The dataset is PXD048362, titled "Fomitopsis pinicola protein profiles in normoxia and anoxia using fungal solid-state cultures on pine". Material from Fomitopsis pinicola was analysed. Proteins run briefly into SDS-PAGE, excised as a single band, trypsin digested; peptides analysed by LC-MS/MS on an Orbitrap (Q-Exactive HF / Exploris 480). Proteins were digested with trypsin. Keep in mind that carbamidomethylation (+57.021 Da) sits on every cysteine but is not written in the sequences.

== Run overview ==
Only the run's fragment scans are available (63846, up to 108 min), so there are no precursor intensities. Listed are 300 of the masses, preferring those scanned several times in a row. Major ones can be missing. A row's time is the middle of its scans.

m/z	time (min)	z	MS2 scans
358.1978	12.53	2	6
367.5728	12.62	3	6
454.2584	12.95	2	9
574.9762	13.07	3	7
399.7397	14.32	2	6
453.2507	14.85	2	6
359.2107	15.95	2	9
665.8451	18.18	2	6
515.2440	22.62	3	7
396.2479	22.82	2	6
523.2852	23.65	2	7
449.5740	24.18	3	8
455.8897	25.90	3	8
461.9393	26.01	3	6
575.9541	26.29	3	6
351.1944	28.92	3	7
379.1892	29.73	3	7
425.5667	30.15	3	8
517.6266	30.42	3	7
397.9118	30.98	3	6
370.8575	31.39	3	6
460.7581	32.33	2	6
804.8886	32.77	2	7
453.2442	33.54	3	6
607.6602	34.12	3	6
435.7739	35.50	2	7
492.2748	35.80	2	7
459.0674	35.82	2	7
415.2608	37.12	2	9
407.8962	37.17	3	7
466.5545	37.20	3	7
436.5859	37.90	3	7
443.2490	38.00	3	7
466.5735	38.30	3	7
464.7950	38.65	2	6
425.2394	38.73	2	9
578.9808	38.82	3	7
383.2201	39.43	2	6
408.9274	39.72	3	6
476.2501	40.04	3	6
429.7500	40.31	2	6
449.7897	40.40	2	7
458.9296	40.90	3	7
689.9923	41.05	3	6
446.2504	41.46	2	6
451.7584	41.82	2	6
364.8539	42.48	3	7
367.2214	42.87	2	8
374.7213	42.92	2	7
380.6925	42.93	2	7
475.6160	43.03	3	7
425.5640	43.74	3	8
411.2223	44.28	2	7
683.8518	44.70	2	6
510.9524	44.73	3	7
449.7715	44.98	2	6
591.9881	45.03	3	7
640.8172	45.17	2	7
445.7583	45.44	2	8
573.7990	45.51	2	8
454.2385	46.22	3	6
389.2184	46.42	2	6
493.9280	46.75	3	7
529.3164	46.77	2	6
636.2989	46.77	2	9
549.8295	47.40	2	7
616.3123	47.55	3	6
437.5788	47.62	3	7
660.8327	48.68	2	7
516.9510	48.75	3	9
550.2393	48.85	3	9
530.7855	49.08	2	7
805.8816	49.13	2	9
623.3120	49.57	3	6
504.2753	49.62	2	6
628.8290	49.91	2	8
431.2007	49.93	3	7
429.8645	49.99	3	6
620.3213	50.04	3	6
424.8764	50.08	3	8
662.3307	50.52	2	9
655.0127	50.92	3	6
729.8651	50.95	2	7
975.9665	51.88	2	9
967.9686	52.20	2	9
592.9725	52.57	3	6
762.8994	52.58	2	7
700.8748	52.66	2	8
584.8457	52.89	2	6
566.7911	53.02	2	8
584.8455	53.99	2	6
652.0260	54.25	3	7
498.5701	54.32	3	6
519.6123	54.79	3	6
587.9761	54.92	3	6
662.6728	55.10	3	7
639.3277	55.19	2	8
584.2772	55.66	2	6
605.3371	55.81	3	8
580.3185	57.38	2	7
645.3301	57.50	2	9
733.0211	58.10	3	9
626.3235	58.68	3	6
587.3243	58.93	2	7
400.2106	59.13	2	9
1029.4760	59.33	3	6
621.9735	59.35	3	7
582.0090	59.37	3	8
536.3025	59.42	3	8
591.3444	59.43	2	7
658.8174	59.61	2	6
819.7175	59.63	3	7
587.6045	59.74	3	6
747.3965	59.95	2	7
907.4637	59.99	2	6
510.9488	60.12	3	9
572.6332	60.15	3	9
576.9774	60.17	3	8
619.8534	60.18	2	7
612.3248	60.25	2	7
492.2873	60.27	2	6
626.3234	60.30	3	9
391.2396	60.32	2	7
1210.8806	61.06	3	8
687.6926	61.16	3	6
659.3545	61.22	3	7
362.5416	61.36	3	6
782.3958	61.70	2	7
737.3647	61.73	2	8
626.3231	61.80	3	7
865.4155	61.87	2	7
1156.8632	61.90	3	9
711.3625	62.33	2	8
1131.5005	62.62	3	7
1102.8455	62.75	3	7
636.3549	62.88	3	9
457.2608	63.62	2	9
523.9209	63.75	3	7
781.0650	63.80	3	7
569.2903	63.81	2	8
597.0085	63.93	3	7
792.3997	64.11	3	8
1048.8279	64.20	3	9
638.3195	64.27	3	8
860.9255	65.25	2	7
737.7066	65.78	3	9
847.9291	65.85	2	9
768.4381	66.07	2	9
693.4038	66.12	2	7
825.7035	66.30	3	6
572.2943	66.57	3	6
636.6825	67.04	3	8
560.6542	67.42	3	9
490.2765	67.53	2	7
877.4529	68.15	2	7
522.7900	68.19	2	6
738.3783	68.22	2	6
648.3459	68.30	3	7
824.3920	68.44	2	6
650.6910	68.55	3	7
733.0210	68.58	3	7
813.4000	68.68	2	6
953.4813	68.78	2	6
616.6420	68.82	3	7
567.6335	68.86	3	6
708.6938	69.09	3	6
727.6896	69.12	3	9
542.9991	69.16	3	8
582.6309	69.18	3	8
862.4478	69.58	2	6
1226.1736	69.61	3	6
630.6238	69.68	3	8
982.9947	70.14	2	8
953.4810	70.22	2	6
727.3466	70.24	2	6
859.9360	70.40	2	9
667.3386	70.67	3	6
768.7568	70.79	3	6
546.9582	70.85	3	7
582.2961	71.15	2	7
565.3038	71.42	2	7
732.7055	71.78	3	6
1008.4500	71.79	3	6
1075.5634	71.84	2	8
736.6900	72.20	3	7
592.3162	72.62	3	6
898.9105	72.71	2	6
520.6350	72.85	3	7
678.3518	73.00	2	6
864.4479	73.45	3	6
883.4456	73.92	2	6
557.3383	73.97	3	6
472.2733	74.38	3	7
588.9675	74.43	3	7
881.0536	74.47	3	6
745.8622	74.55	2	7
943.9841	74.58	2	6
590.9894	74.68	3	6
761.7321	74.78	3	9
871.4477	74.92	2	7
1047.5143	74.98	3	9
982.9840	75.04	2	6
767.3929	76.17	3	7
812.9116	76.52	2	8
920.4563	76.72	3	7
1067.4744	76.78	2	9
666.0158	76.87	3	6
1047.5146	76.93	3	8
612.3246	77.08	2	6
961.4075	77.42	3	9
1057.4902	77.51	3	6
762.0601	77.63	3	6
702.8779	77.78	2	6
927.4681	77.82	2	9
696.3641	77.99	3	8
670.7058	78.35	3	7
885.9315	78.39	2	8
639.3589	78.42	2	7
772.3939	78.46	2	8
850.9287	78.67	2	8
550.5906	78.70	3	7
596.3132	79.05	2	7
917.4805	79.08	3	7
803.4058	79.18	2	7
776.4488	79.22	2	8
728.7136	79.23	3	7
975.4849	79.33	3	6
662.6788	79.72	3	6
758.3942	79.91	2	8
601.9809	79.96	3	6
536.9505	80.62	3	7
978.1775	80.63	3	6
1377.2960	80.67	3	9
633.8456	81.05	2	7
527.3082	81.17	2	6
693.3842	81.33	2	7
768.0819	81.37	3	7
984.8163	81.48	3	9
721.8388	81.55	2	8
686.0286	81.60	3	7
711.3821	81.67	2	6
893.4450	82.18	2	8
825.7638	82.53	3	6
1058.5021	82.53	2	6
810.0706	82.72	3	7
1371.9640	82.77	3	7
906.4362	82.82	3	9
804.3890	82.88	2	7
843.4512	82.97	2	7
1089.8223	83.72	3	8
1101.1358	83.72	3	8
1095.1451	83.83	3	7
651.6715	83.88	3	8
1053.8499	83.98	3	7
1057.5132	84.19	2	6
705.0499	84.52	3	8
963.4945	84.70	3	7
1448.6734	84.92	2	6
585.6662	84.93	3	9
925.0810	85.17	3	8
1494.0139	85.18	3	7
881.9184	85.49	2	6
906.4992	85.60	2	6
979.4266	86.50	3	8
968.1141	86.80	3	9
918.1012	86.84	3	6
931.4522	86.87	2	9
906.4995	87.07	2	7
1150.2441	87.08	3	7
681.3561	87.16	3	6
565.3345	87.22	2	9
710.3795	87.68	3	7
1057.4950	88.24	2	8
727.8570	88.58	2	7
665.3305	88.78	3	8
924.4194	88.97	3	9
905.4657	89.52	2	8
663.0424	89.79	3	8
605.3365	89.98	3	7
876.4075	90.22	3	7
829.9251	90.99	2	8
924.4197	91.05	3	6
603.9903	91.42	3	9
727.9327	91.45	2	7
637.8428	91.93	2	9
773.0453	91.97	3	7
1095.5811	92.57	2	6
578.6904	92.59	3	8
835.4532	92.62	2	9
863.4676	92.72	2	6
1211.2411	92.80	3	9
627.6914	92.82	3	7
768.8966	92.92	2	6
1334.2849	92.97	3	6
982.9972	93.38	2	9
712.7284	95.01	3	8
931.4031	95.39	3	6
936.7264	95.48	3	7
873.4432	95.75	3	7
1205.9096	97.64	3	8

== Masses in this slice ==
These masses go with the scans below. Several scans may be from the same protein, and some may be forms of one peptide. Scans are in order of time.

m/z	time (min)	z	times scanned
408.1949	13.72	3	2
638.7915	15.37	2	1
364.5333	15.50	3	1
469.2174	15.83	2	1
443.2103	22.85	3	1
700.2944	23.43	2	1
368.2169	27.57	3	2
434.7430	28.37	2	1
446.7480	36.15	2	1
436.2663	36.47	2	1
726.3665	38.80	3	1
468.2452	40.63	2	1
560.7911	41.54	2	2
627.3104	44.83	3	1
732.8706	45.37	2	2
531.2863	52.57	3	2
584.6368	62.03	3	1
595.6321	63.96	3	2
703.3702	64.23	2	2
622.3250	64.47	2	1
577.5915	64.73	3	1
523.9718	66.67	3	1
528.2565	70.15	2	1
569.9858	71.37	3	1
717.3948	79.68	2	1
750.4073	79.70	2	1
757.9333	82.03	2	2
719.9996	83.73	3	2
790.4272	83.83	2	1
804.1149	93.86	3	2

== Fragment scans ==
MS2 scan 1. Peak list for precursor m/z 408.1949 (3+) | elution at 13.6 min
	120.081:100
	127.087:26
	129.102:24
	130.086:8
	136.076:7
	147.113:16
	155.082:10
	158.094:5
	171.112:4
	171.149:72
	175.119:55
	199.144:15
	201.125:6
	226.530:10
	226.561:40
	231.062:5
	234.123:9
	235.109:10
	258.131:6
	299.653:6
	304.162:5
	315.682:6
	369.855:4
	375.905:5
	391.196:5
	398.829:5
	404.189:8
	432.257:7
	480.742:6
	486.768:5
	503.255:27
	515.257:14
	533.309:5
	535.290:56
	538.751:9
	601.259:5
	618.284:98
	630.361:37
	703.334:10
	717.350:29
Peaks accounted for: y1 (175.119) | y2 (304.162) | y3 (432.257) | y4 (533.309) | y5 (630.361) | y5++ (315.682) | y8++ (480.742) | y1-NH3 (158.094) | a2 (235.109) | imm(F) (120.081)
Ranked matches: {"FDDTNPTKER": "99%"}

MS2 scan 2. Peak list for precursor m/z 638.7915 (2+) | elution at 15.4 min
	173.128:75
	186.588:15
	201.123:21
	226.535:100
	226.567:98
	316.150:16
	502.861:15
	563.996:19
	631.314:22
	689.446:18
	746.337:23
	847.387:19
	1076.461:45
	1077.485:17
Peaks accounted for: y6 (631.314) | y7 (746.337) | y8 (847.387) | y10 (1076.461) | b2 (201.123) | b3 (316.150) | a2 (173.128)
Ranked matches: {"SLDNTDDAAAQR": "90%"}

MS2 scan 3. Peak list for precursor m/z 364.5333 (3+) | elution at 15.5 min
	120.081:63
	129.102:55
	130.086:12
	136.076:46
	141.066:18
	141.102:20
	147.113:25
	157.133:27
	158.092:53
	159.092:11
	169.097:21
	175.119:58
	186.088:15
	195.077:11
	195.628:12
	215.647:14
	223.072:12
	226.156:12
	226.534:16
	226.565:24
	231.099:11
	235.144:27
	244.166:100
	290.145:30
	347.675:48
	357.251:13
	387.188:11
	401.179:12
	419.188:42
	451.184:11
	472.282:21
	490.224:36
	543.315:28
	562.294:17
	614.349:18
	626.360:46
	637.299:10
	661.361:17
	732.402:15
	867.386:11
Peaks accounted for: y1 (175.119) | y3++ (195.628) | y5 (562.294) | y6 (661.361) | y7 (732.402) | y1-NH3 (158.092) | a2 (235.144) | imm(Y) (136.076)
Ranked matches: {"YVPAVGDSKR": "99%"}

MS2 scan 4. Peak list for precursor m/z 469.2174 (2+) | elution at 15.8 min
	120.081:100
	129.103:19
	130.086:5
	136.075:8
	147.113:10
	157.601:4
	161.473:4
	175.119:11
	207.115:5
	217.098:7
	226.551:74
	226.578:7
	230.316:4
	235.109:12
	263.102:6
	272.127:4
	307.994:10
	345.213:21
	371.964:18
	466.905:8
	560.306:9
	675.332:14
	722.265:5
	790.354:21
Peaks accounted for: y1 (147.113) | y3 (345.213) | y5 (560.306) | y6 (675.332) | y7 (790.354) | b2 (263.102) | y1-H2O (129.103) | y1-NH3 (130.086) | a2 (235.109) | imm(F) (120.081)
Ranked matches: {"FDDTNPTK": "99%"}

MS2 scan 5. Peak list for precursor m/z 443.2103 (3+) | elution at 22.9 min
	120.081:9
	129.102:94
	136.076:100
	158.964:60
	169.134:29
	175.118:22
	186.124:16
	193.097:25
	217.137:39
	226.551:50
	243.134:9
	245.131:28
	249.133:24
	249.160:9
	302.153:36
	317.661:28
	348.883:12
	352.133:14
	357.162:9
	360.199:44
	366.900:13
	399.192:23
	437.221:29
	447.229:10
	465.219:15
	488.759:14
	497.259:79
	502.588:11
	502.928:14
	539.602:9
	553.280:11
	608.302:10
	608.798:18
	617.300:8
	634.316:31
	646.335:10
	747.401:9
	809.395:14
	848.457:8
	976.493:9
Peaks accounted for: y1 (175.118) | y3 (360.199) | y4 (447.229) | y6 (646.335) | y7 (809.395) | y8-NH3++ (465.219) | imm(F) (120.081) | imm(Y) (136.076)
Ranked matches: {"YAFHYAQSQGR": "95%"}

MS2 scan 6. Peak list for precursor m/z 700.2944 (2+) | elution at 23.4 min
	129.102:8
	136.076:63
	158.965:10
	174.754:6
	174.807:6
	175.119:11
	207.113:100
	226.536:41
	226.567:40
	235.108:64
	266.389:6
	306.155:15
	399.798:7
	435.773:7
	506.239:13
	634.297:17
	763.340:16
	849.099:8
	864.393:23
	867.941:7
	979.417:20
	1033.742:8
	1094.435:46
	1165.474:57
Peaks accounted for: y1 (175.119) | y2 (306.155) | y4 (506.239) | y5 (634.297) | y6 (763.340) | y7 (864.393) | y8 (979.417) | y10 (1165.474) | b2 (235.108) | b10 (1094.435) | a2 (207.113) | imm(Y) (136.076)
Ranked matches: {"AYADDTEQAEMR": "99%"}

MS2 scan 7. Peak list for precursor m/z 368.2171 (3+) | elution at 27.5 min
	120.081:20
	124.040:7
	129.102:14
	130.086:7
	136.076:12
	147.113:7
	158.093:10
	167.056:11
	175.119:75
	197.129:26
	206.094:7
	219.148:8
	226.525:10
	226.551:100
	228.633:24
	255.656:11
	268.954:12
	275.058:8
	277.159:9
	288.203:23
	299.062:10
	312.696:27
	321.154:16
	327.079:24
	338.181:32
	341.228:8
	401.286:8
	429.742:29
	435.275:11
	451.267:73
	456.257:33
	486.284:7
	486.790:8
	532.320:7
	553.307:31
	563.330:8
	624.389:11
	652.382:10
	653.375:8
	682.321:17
Peaks accounted for: y1 (175.119) | y2 (338.181) | y3 (451.267) | b3 (341.228) | b4 (456.257) | b4++ (228.633) | b5 (553.307) | b5++ (277.159) | b6 (652.382) | y1-NH3 (158.093) | y2-NH3 (321.154) | internal PV (197.129) | imm(Y) (136.076)
Ranked matches: {"ALRDPVIYR": "99%"}

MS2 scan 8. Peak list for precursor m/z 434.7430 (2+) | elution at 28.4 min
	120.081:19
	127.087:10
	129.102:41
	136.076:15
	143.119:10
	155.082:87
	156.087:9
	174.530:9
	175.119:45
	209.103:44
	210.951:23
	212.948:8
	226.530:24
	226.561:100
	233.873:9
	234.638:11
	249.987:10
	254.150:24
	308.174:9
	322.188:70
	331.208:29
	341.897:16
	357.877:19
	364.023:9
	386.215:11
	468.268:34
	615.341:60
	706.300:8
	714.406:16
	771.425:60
Peaks accounted for: y1 (175.119) | y3 (331.208) | y4 (468.268) | y4++ (234.638) | y5 (615.341) | y5++ (308.174) | y6 (714.406) | y7 (771.425) | y7++ (386.215) | b2 (155.082) | b3 (254.150) | a2 (127.087) | imm(F) (120.081) | b2 M+1 (156.087)
Ranked matches: {"PGVFHGVR": "99%"}

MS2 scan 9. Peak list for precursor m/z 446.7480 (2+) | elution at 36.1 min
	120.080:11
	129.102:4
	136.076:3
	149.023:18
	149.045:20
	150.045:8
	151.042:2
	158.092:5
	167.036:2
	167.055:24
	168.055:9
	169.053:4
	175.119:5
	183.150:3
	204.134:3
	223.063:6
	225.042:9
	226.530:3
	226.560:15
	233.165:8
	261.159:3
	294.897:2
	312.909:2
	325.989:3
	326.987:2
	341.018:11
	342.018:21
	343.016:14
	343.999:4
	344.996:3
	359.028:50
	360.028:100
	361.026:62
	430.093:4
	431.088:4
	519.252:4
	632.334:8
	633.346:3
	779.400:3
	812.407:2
Peaks accounted for: y1 (175.119) | y4 (519.252) | y5 (632.334) | y6 (779.400) | b2 (261.159) | y1-NH3 (158.092) | a2 (233.165) | imm(F) (120.080)
Ranked matches: {"LFLESQR": "90%"}

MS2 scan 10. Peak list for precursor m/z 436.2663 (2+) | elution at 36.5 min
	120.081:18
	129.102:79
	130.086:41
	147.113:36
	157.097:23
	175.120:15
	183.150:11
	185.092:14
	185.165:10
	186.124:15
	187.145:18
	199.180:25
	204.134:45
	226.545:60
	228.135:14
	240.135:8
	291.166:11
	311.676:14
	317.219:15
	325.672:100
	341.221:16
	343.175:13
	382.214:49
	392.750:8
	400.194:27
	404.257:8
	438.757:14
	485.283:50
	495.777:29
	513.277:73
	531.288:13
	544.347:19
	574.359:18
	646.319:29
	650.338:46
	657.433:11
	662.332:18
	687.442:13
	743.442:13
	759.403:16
Peaks accounted for: y1 (147.113) | y3 (291.166) | y4 (404.257) | y6 (574.359) | y7 (687.442) | y8++ (392.750) | b2 (185.092) | y1-H2O (129.102) | y1-NH3 (130.086) | a2 (157.097)
Ranked matches: {"SPIAVLGSK": "99%"}
Another precursor seems to contribute: RADGIHIINIGK [z=3] - y2 (204.134) | y3 (317.219) | b3 (343.175) | b4 (400.194) | b5 (513.277) | y5 (544.347) | b6 (650.338) | y6 (657.433)

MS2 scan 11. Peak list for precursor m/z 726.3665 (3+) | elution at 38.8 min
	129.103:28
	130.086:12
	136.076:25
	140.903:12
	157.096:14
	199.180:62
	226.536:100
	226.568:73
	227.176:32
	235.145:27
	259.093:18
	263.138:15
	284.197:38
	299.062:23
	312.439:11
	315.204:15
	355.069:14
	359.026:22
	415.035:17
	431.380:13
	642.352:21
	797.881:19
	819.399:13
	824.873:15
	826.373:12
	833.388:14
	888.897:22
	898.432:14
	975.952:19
Peaks accounted for: y16++ (797.881) | y17++ (833.388) | y20++ (975.952) | b2 (227.176) | b3 (284.197) | y1-H2O (129.103) | y1-NH3 (130.086) | y17-NH3++ (824.873) | y18-H2O++ (888.897) | a2 (199.180)
Ranked matches: {"LIGVEAGGEGLDGDHHSATLTK": "60%"}

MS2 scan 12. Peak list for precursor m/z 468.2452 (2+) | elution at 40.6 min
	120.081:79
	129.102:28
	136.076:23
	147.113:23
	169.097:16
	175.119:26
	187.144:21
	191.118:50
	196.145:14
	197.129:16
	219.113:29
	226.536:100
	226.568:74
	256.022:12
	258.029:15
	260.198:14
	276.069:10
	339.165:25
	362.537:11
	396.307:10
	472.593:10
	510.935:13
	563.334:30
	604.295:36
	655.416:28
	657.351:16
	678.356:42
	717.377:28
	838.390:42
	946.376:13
Peaks accounted for: y1 (147.113) | y2 (260.198) | y6 (604.295) | y7 (717.377) | b2 (219.113) | y1-H2O (129.102) | a2 (191.118) | imm(F) (120.081)
Ranked matches: {"AFIGGDDLK": "98%"}

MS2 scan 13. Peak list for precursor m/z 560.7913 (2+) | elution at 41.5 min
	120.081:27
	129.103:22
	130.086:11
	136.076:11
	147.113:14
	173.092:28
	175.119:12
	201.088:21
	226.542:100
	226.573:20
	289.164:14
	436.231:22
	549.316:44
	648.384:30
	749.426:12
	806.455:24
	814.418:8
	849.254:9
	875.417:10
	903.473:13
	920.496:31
Peaks accounted for: y1 (175.119) | y3 (289.164) | y4 (436.231) | y5 (549.316) | y6 (648.384) | y7 (749.426) | y8 (806.455) | y9 (920.496) | b2 (201.088) | y9-NH3 (903.473) | b8-H2O (814.418) | a2 (173.092) | imm(F) (120.081)
Ranked matches: {"AENGTVLFGGR": "99%"}

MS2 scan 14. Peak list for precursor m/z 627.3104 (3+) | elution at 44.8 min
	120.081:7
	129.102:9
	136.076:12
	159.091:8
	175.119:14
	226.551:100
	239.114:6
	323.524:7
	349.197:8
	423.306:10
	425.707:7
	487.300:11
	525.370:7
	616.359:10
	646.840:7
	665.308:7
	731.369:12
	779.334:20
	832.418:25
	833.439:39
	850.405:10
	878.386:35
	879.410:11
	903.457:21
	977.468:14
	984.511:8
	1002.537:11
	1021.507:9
Peaks accounted for: y1 (175.119) | y4 (487.300) | y6 (731.369) | y7 (832.418) | y8 (903.457) | b7 (779.334) | b9 (977.468) | y9-H2O (984.511) | imm(Y) (136.076)
Ranked matches: {"DSGRAEYVVATDEQALR": "90%"}

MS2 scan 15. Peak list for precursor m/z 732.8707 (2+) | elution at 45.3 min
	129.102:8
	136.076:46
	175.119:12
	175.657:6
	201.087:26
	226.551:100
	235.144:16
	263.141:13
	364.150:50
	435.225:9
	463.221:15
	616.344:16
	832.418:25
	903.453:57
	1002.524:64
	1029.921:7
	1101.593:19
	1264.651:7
Compared with scan 14, the neutral mass is about 415.18 Da lighter. Recurring here: scan 14's y1, y7 and y8. Shifted by that mass: scan 14's b7 to 364.150 (b3 here).
Peaks accounted for: y1 (175.119) | y5 (616.344) | y7 (832.418) | y8 (903.453) | y9 (1002.524) | y10 (1101.593) | y11 (1264.651) | b2 (201.087) | b3 (364.150) | b4 (463.221) | a4 (435.225) | internal YV-CO (235.144) | internal YV (263.141) | imm(Y) (136.076)
Ranked matches: {"AEYVVATDEQALR": "99%"}

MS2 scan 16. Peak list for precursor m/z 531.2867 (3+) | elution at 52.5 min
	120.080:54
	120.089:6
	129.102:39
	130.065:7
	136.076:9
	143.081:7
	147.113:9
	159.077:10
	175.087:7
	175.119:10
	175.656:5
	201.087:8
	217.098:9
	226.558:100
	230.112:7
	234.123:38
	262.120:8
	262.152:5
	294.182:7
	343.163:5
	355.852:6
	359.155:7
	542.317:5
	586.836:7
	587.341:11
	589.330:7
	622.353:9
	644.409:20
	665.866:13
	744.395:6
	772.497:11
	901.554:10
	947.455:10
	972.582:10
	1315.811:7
Peaks accounted for: y1 (175.119) | y2 (262.152) | y6 (644.409) | y7 (772.497) | y8 (901.554) | y9 (972.582) | y11++ (586.836) | y12++ (622.353) | b2 (262.120) | b13++ (665.866) | y10-H2O++ (542.317) | a2 (234.123) | internal AA (143.081) | internal SA (159.077) | internal AE (201.087) | internal SAA (230.112) | internal AAEA (343.163) | internal SAAE (359.155) | imm(F) (120.080)
Ranked matches: {"NFSAAEAEKLGLVSR": "99%"}

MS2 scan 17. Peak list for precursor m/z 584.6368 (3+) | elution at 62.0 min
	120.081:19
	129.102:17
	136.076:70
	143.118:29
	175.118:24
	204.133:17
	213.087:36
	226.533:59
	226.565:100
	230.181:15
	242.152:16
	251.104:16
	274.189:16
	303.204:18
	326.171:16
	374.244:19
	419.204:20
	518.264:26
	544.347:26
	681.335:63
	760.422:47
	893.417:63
Peaks accounted for: y2 (204.133) | y3 (303.204) | y4 (374.244) | y6 (544.347) | y8 (760.422) | b3 (419.204) | b5 (681.335) | b7 (893.417) | y1-H2O (129.102) | internal PD (213.087) | internal GIA (242.152) | imm(F) (120.081) | imm(Y) (136.076)
Ranked matches: {"RFDVYPDVSEGIAVGK": "99%"}

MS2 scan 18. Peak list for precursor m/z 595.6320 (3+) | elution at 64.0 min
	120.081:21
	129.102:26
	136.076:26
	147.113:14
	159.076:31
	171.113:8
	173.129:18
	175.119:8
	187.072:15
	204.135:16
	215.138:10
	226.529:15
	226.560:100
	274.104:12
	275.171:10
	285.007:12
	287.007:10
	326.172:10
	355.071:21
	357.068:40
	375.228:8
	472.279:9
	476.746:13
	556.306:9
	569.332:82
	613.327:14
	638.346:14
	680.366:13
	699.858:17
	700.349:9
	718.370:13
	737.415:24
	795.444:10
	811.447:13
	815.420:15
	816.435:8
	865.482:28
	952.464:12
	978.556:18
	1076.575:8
Peaks accounted for: y1 (147.113) | y2 (204.135) | y3 (275.171) | y9 (815.420) | y10++ (476.746) | y14++ (699.858) | b2 (187.072) | b3 (274.104) | y1-H2O (129.102) | b9-H2O (952.464) | a2 (159.076) | internal PDI (326.172) | imm(F) (120.081)
Ranked matches: {"DASIFEAVHGSAPDIAGK": "90%"}

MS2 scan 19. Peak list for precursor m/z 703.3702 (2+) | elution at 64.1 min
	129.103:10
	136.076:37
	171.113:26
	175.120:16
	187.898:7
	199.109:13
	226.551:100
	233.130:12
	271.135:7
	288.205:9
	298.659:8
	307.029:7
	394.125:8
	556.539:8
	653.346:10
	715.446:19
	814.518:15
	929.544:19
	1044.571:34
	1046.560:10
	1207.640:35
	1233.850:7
Peaks accounted for: y1 (175.120) | y2 (288.205) | y6 (715.446) | y7 (814.518) | y8 (929.544) | y9 (1044.571) | y10 (1207.640) | b2 (199.109) | a2 (171.113) | internal YDD (394.125) | imm(Y) (136.076)
Ranked matches: {"TPYDDVNTVLIR": "99%"}

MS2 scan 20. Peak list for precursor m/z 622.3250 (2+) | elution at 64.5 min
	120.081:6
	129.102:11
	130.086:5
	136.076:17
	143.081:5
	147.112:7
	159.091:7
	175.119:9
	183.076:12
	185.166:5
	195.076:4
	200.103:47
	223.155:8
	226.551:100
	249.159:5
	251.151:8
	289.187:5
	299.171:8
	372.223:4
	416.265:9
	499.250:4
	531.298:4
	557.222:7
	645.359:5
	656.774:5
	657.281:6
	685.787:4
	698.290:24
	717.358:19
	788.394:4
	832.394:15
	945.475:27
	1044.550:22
Peaks accounted for: y1 (175.119) | y3 (416.265) | y5 (717.358) | y6 (832.394) | y7 (945.475) | y8 (1044.550) | b2 (200.103) | b3 (299.171) | b2-NH3 (183.076) | imm(W) (159.091)
Ranked matches: {"AQVLDWDLQR": "99%"}

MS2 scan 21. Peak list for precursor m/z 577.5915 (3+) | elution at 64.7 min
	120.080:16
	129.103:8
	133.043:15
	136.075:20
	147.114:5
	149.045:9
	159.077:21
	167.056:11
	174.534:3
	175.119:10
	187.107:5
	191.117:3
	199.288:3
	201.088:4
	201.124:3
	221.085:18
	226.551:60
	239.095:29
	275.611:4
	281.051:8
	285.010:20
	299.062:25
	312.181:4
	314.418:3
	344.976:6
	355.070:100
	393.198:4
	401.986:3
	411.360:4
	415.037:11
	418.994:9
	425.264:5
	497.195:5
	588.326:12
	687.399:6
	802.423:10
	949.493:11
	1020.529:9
Peaks accounted for: y1 (175.119) | y2 (312.181) | y3 (425.264) | y4 (588.326) | y5 (687.399) | y6 (802.423) | y7 (949.493) | y8 (1020.529) | y6-NH3++ (393.198) | a2 (159.077) | imm(F) (120.080) | imm(C(cam)) (133.043) | imm(Y) (136.075)
Ranked matches: {"DACGSGYAFDVYLHR": "99%"}

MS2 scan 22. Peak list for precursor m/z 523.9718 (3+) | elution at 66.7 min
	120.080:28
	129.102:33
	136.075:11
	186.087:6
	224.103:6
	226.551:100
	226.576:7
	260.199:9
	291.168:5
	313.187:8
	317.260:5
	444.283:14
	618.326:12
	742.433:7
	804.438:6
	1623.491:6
Peaks accounted for: y2 (260.199) | y4 (444.283) | b3 (313.187) | b6 (618.326) | imm(F) (120.080)
Ranked matches: {"SKPSFAPLANLPSKL": "90%"}

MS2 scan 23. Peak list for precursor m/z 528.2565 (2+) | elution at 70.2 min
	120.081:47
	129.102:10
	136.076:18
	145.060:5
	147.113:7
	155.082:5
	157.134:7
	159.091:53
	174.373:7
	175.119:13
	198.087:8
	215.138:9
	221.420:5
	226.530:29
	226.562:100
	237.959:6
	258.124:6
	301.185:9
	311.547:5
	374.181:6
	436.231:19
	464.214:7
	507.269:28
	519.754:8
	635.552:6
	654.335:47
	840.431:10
Peaks accounted for: y1 (175.119) | y4 (436.231) | y5 (507.269) | y6 (654.335) | b2 (145.060) | b3-H2O (198.087) | internal AW (258.124) | imm(F) (120.081) | imm(W) (159.091)
Ranked matches: {"GSAWFAGFGR": "99%"}

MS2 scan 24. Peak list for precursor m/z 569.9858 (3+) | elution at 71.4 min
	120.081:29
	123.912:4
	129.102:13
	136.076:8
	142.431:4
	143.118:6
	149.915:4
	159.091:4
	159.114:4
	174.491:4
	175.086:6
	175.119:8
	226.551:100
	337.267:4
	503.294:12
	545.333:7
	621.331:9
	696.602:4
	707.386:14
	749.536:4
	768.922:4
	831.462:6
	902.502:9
Peaks accounted for: y1 (175.119) | y5 (503.294) | y7 (707.386) | b5 (621.331) | b7 (831.462) | b8 (902.502) | imm(F) (120.081) | imm(Y) (136.076)
Ranked matches: {"KYTDIPLAVGFGVATR": "90%"}

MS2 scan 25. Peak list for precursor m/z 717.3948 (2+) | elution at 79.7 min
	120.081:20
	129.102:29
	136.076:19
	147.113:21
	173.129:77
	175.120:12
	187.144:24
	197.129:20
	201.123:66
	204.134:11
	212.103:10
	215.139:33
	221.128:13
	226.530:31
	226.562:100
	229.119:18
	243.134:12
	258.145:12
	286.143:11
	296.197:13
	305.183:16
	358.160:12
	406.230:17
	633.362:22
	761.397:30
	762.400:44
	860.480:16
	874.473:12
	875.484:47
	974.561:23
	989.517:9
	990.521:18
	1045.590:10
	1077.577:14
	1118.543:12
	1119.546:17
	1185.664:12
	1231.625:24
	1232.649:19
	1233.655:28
Peaks accounted for: nothing assigned
Ranked matches: unidentified
Several fragments fit a peptide of similar m/z: LTVTASSTTSGTAVIENLTTGK [z=3] - y1 (147.113) | y2 (204.134) | b2 (215.139) | y3 (305.183) | y4 (406.230) | y7 (762.400) | y8 (875.484) | y10 (1045.590)

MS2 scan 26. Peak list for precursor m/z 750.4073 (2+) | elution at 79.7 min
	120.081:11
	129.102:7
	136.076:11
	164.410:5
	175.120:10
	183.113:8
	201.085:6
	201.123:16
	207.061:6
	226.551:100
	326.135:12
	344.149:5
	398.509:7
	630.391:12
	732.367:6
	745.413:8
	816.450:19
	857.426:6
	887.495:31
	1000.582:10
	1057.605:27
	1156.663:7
Peaks accounted for: y1 (175.120) | y6 (630.391) | y7 (745.413) | y8 (816.450) | y9 (887.495) | y10 (1000.582) | y11 (1057.605) | y12 (1156.663) | b3 (344.149) | b3-H2O (326.135) | a2 (201.123)
Ranked matches: {"EVDVGLAADIGTLAR": "99%"}

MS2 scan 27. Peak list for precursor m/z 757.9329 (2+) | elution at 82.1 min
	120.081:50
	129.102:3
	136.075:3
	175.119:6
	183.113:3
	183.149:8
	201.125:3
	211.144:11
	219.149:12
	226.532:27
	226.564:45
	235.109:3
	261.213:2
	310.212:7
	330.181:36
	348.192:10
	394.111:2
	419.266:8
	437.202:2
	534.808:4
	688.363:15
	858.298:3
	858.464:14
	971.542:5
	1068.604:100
Peaks accounted for: y1 (175.119) | y6 (688.363) | y8 (858.464) | y9 (971.542) | y10 (1068.604) | y10++ (534.808) | b2 (201.125) | b3 (348.192) | b2-H2O (183.113) | b3-H2O (330.181) | internal PL-CO (183.149) | internal PL (211.144) | internal SF (235.109) | internal VPL (310.212) | imm(F) (120.081)
Ranked matches: {"LSFVPLVAPVTSER": "99%"}

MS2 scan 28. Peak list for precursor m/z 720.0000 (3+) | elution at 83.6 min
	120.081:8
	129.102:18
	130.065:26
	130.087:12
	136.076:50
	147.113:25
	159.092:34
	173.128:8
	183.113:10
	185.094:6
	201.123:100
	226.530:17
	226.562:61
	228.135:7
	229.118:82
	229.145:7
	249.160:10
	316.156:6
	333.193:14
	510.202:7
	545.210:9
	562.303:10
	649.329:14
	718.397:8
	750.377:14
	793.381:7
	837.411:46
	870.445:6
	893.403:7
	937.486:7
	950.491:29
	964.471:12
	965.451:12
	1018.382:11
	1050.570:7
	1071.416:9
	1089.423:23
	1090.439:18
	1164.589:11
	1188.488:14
Peaks accounted for: nothing assigned
Ranked matches: not identified

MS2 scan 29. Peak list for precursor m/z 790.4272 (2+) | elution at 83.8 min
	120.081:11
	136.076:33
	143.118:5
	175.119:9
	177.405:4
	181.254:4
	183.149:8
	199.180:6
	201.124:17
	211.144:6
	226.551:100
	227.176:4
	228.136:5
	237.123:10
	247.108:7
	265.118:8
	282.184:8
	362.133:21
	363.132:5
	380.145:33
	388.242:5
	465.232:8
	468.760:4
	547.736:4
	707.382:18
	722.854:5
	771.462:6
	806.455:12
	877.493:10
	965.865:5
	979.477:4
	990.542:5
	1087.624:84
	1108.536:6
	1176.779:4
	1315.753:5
Peaks accounted for: y1 (175.119) | y7 (707.382) | y8 (806.455) | y9 (877.493) | y11 (1087.624) | y13 (1315.753) | b2 (265.118) | b3 (380.145) | b2-H2O (247.108) | b3-H2O (362.133) | a2 (237.123) | internal IP-CO (183.149) | internal IP (211.144) | internal AVG (228.136) | internal PLA (282.184) | imm(F) (120.081) | imm(Y) (136.076)
Ranked matches: {"YTDIPLAVGFGVATR": "99%"}

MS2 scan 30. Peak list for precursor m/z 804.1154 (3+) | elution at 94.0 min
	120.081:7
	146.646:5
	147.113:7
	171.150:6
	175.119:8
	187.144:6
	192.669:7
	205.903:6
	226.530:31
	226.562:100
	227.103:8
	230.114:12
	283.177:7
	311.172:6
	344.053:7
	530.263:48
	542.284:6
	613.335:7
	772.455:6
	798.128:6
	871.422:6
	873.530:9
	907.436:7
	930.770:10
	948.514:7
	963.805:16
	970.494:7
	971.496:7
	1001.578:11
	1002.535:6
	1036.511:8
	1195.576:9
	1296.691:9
Peaks accounted for: y1 (147.113) | y7 (772.455) | y9 (1001.578) | b8 (871.422) | b9 (970.494) | b10++ (542.284) | b12++ (613.335) | b13 (1296.691) | a2 (171.150) | b9 M+1 (971.496)
Ranked matches: {"VVQGSRDEVLAAALQTAQLIAEK": "90%"}

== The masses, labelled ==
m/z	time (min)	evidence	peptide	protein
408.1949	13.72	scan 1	FDDTNPTKER	glutamate--tRNA ligase (S8DS14)
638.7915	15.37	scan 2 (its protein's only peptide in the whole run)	SLDNTDDAAAQR	t-SNARE (A0A165PGU1) (rests on one peptide)
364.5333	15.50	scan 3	YVPAVGDSKR	Inositol-3-phosphate synthase (S8FW50)
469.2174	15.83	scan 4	FDDTNPTK	glutamate--tRNA ligase (S8DS14)
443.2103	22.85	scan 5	YAFHYAQSQGR	Isocitrate dehydrogenase [NAD] subunit 2, mitochondrial (S8EFI1)
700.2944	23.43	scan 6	AYADDTEQAEMR	glutamate--tRNA ligase (S8DS14)
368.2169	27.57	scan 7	ALRDPVIYR	glutamate--tRNA ligase (S8DS14)
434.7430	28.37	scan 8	PGVFHGVR	Tryptophan synthase (S8G197)
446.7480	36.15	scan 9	LFLESQR	SET domain-containing protein (S8DRW4)
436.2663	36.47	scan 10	SPIAVLGSK	ClpP/crotonase (S8DX46)
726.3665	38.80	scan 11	LIGVEAGGEGLDGDHHSATLTK (uncertain)	Tryptophan synthase (S8G197), if the peptide is right
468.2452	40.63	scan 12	AFIGGDDLK	Inositol-3-phosphate synthase (S8FW50)
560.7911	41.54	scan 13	AENGTVLFGGR	NADH dehydrogenase [ubiquinone] flavoprotein 1, mitochondrial (S8DMC4)
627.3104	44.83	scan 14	DSGRAEYVVATDEQALR	Tryptophan synthase (S8G197)
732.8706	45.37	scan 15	AEYVVATDEQALR	Tryptophan synthase (S8G197)
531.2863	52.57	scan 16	NFSAAEAEKLGLVSR	ClpP/crotonase (S8DX46)
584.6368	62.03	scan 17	RFDVYPDVSEGIAVGK	CN hydrolase domain-containing protein (S8FU94)
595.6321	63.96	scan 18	DASIFEAVHGSAPDIAGK	Isocitrate dehydrogenase [NAD] subunit 2, mitochondrial (S8EFI1)
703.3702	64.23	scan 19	TPYDDVNTVLIR	Isocitrate dehydrogenase [NAD] subunit 2, mitochondrial (S8EFI1)
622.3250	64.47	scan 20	AQVLDWDLQR	Inositol-3-phosphate synthase (S8FW50)
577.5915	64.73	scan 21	DACGSGYAFDVYLHR	NADH dehydrogenase [ubiquinone] flavoprotein 1, mitochondrial (S8DMC4)
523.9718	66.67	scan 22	SKPSFAPLANLPSKL	ClpP/crotonase (S8DX46)
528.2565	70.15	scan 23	GSAWFAGFGR	NADH dehydrogenase [ubiquinone] flavoprotein 1, mitochondrial (S8DMC4)
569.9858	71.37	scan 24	KYTDIPLAVGFGVATR	Tryptophan synthase (S8G197)
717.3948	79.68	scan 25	unassigned	-
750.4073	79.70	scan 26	EVDVGLAADIGTLAR	ClpP/crotonase (S8DX46)
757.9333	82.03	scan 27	LSFVPLVAPVTSER	Tryptophan synthase (S8G197)
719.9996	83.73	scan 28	unassigned	-
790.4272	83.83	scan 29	YTDIPLAVGFGVATR	Tryptophan synthase (S8G197)
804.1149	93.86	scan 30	VVQGSRDEVLAAALQTAQLIAEK	ClpP/crotonase (S8DX46)

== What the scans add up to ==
- Scans 1, 4, 6 and 7: 4 peptides of glutamate--tRNA ligase (FOMPIDRAFT_1025810, S8DS14, Fomitopsis schrenkii). These scans cover residues 227-236, 280-291 and 341-349 of its 775 residues.
- Scans 3, 12 and 20: 3 peptides of Inositol-3-phosphate synthase (FOMPIDRAFT_1022843, S8FW50, Fomitopsis schrenkii). These scans cover residues 184-193, 330-338 and 431-440 of its 557 residues.
- Scans 5, 18 and 19: 3 peptides of Isocitrate dehydrogenase [NAD] subunit 2, mitochondrial (FOMPIDRAFT_1022325, S8EFI1, Fomitopsis schrenkii). These scans cover residues 145-156, 192-202 and 293-310 of its 376 residues.
- Scans 8, 14, 15, 24, 27 and 29: 6 peptides of Tryptophan synthase (FOMPIDRAFT_1022172, S8G197, Fomitopsis schrenkii). These scans cover residues 91-104, 147-162, 513-520 and 555-571 of its 641 residues. Scan 11 may belong here too.
- Scans 10, 16, 22, 26 and 30: 5 peptides of ClpP/crotonase (FOMPIDRAFT_1131961, S8DX46, Fomitopsis schrenkii). These scans cover residues 154-168, 188-234 and 276-290 of its 290 residues.
- Scans 13, 21 and 23: 3 peptides of NADH dehydrogenase [ubiquinone] flavoprotein 1, mitochondrial (FOMPIDRAFT_1026132, S8DMC4, Fomitopsis schrenkii). These scans cover residues 190-204, 263-272 and 460-470 of its 498 residues.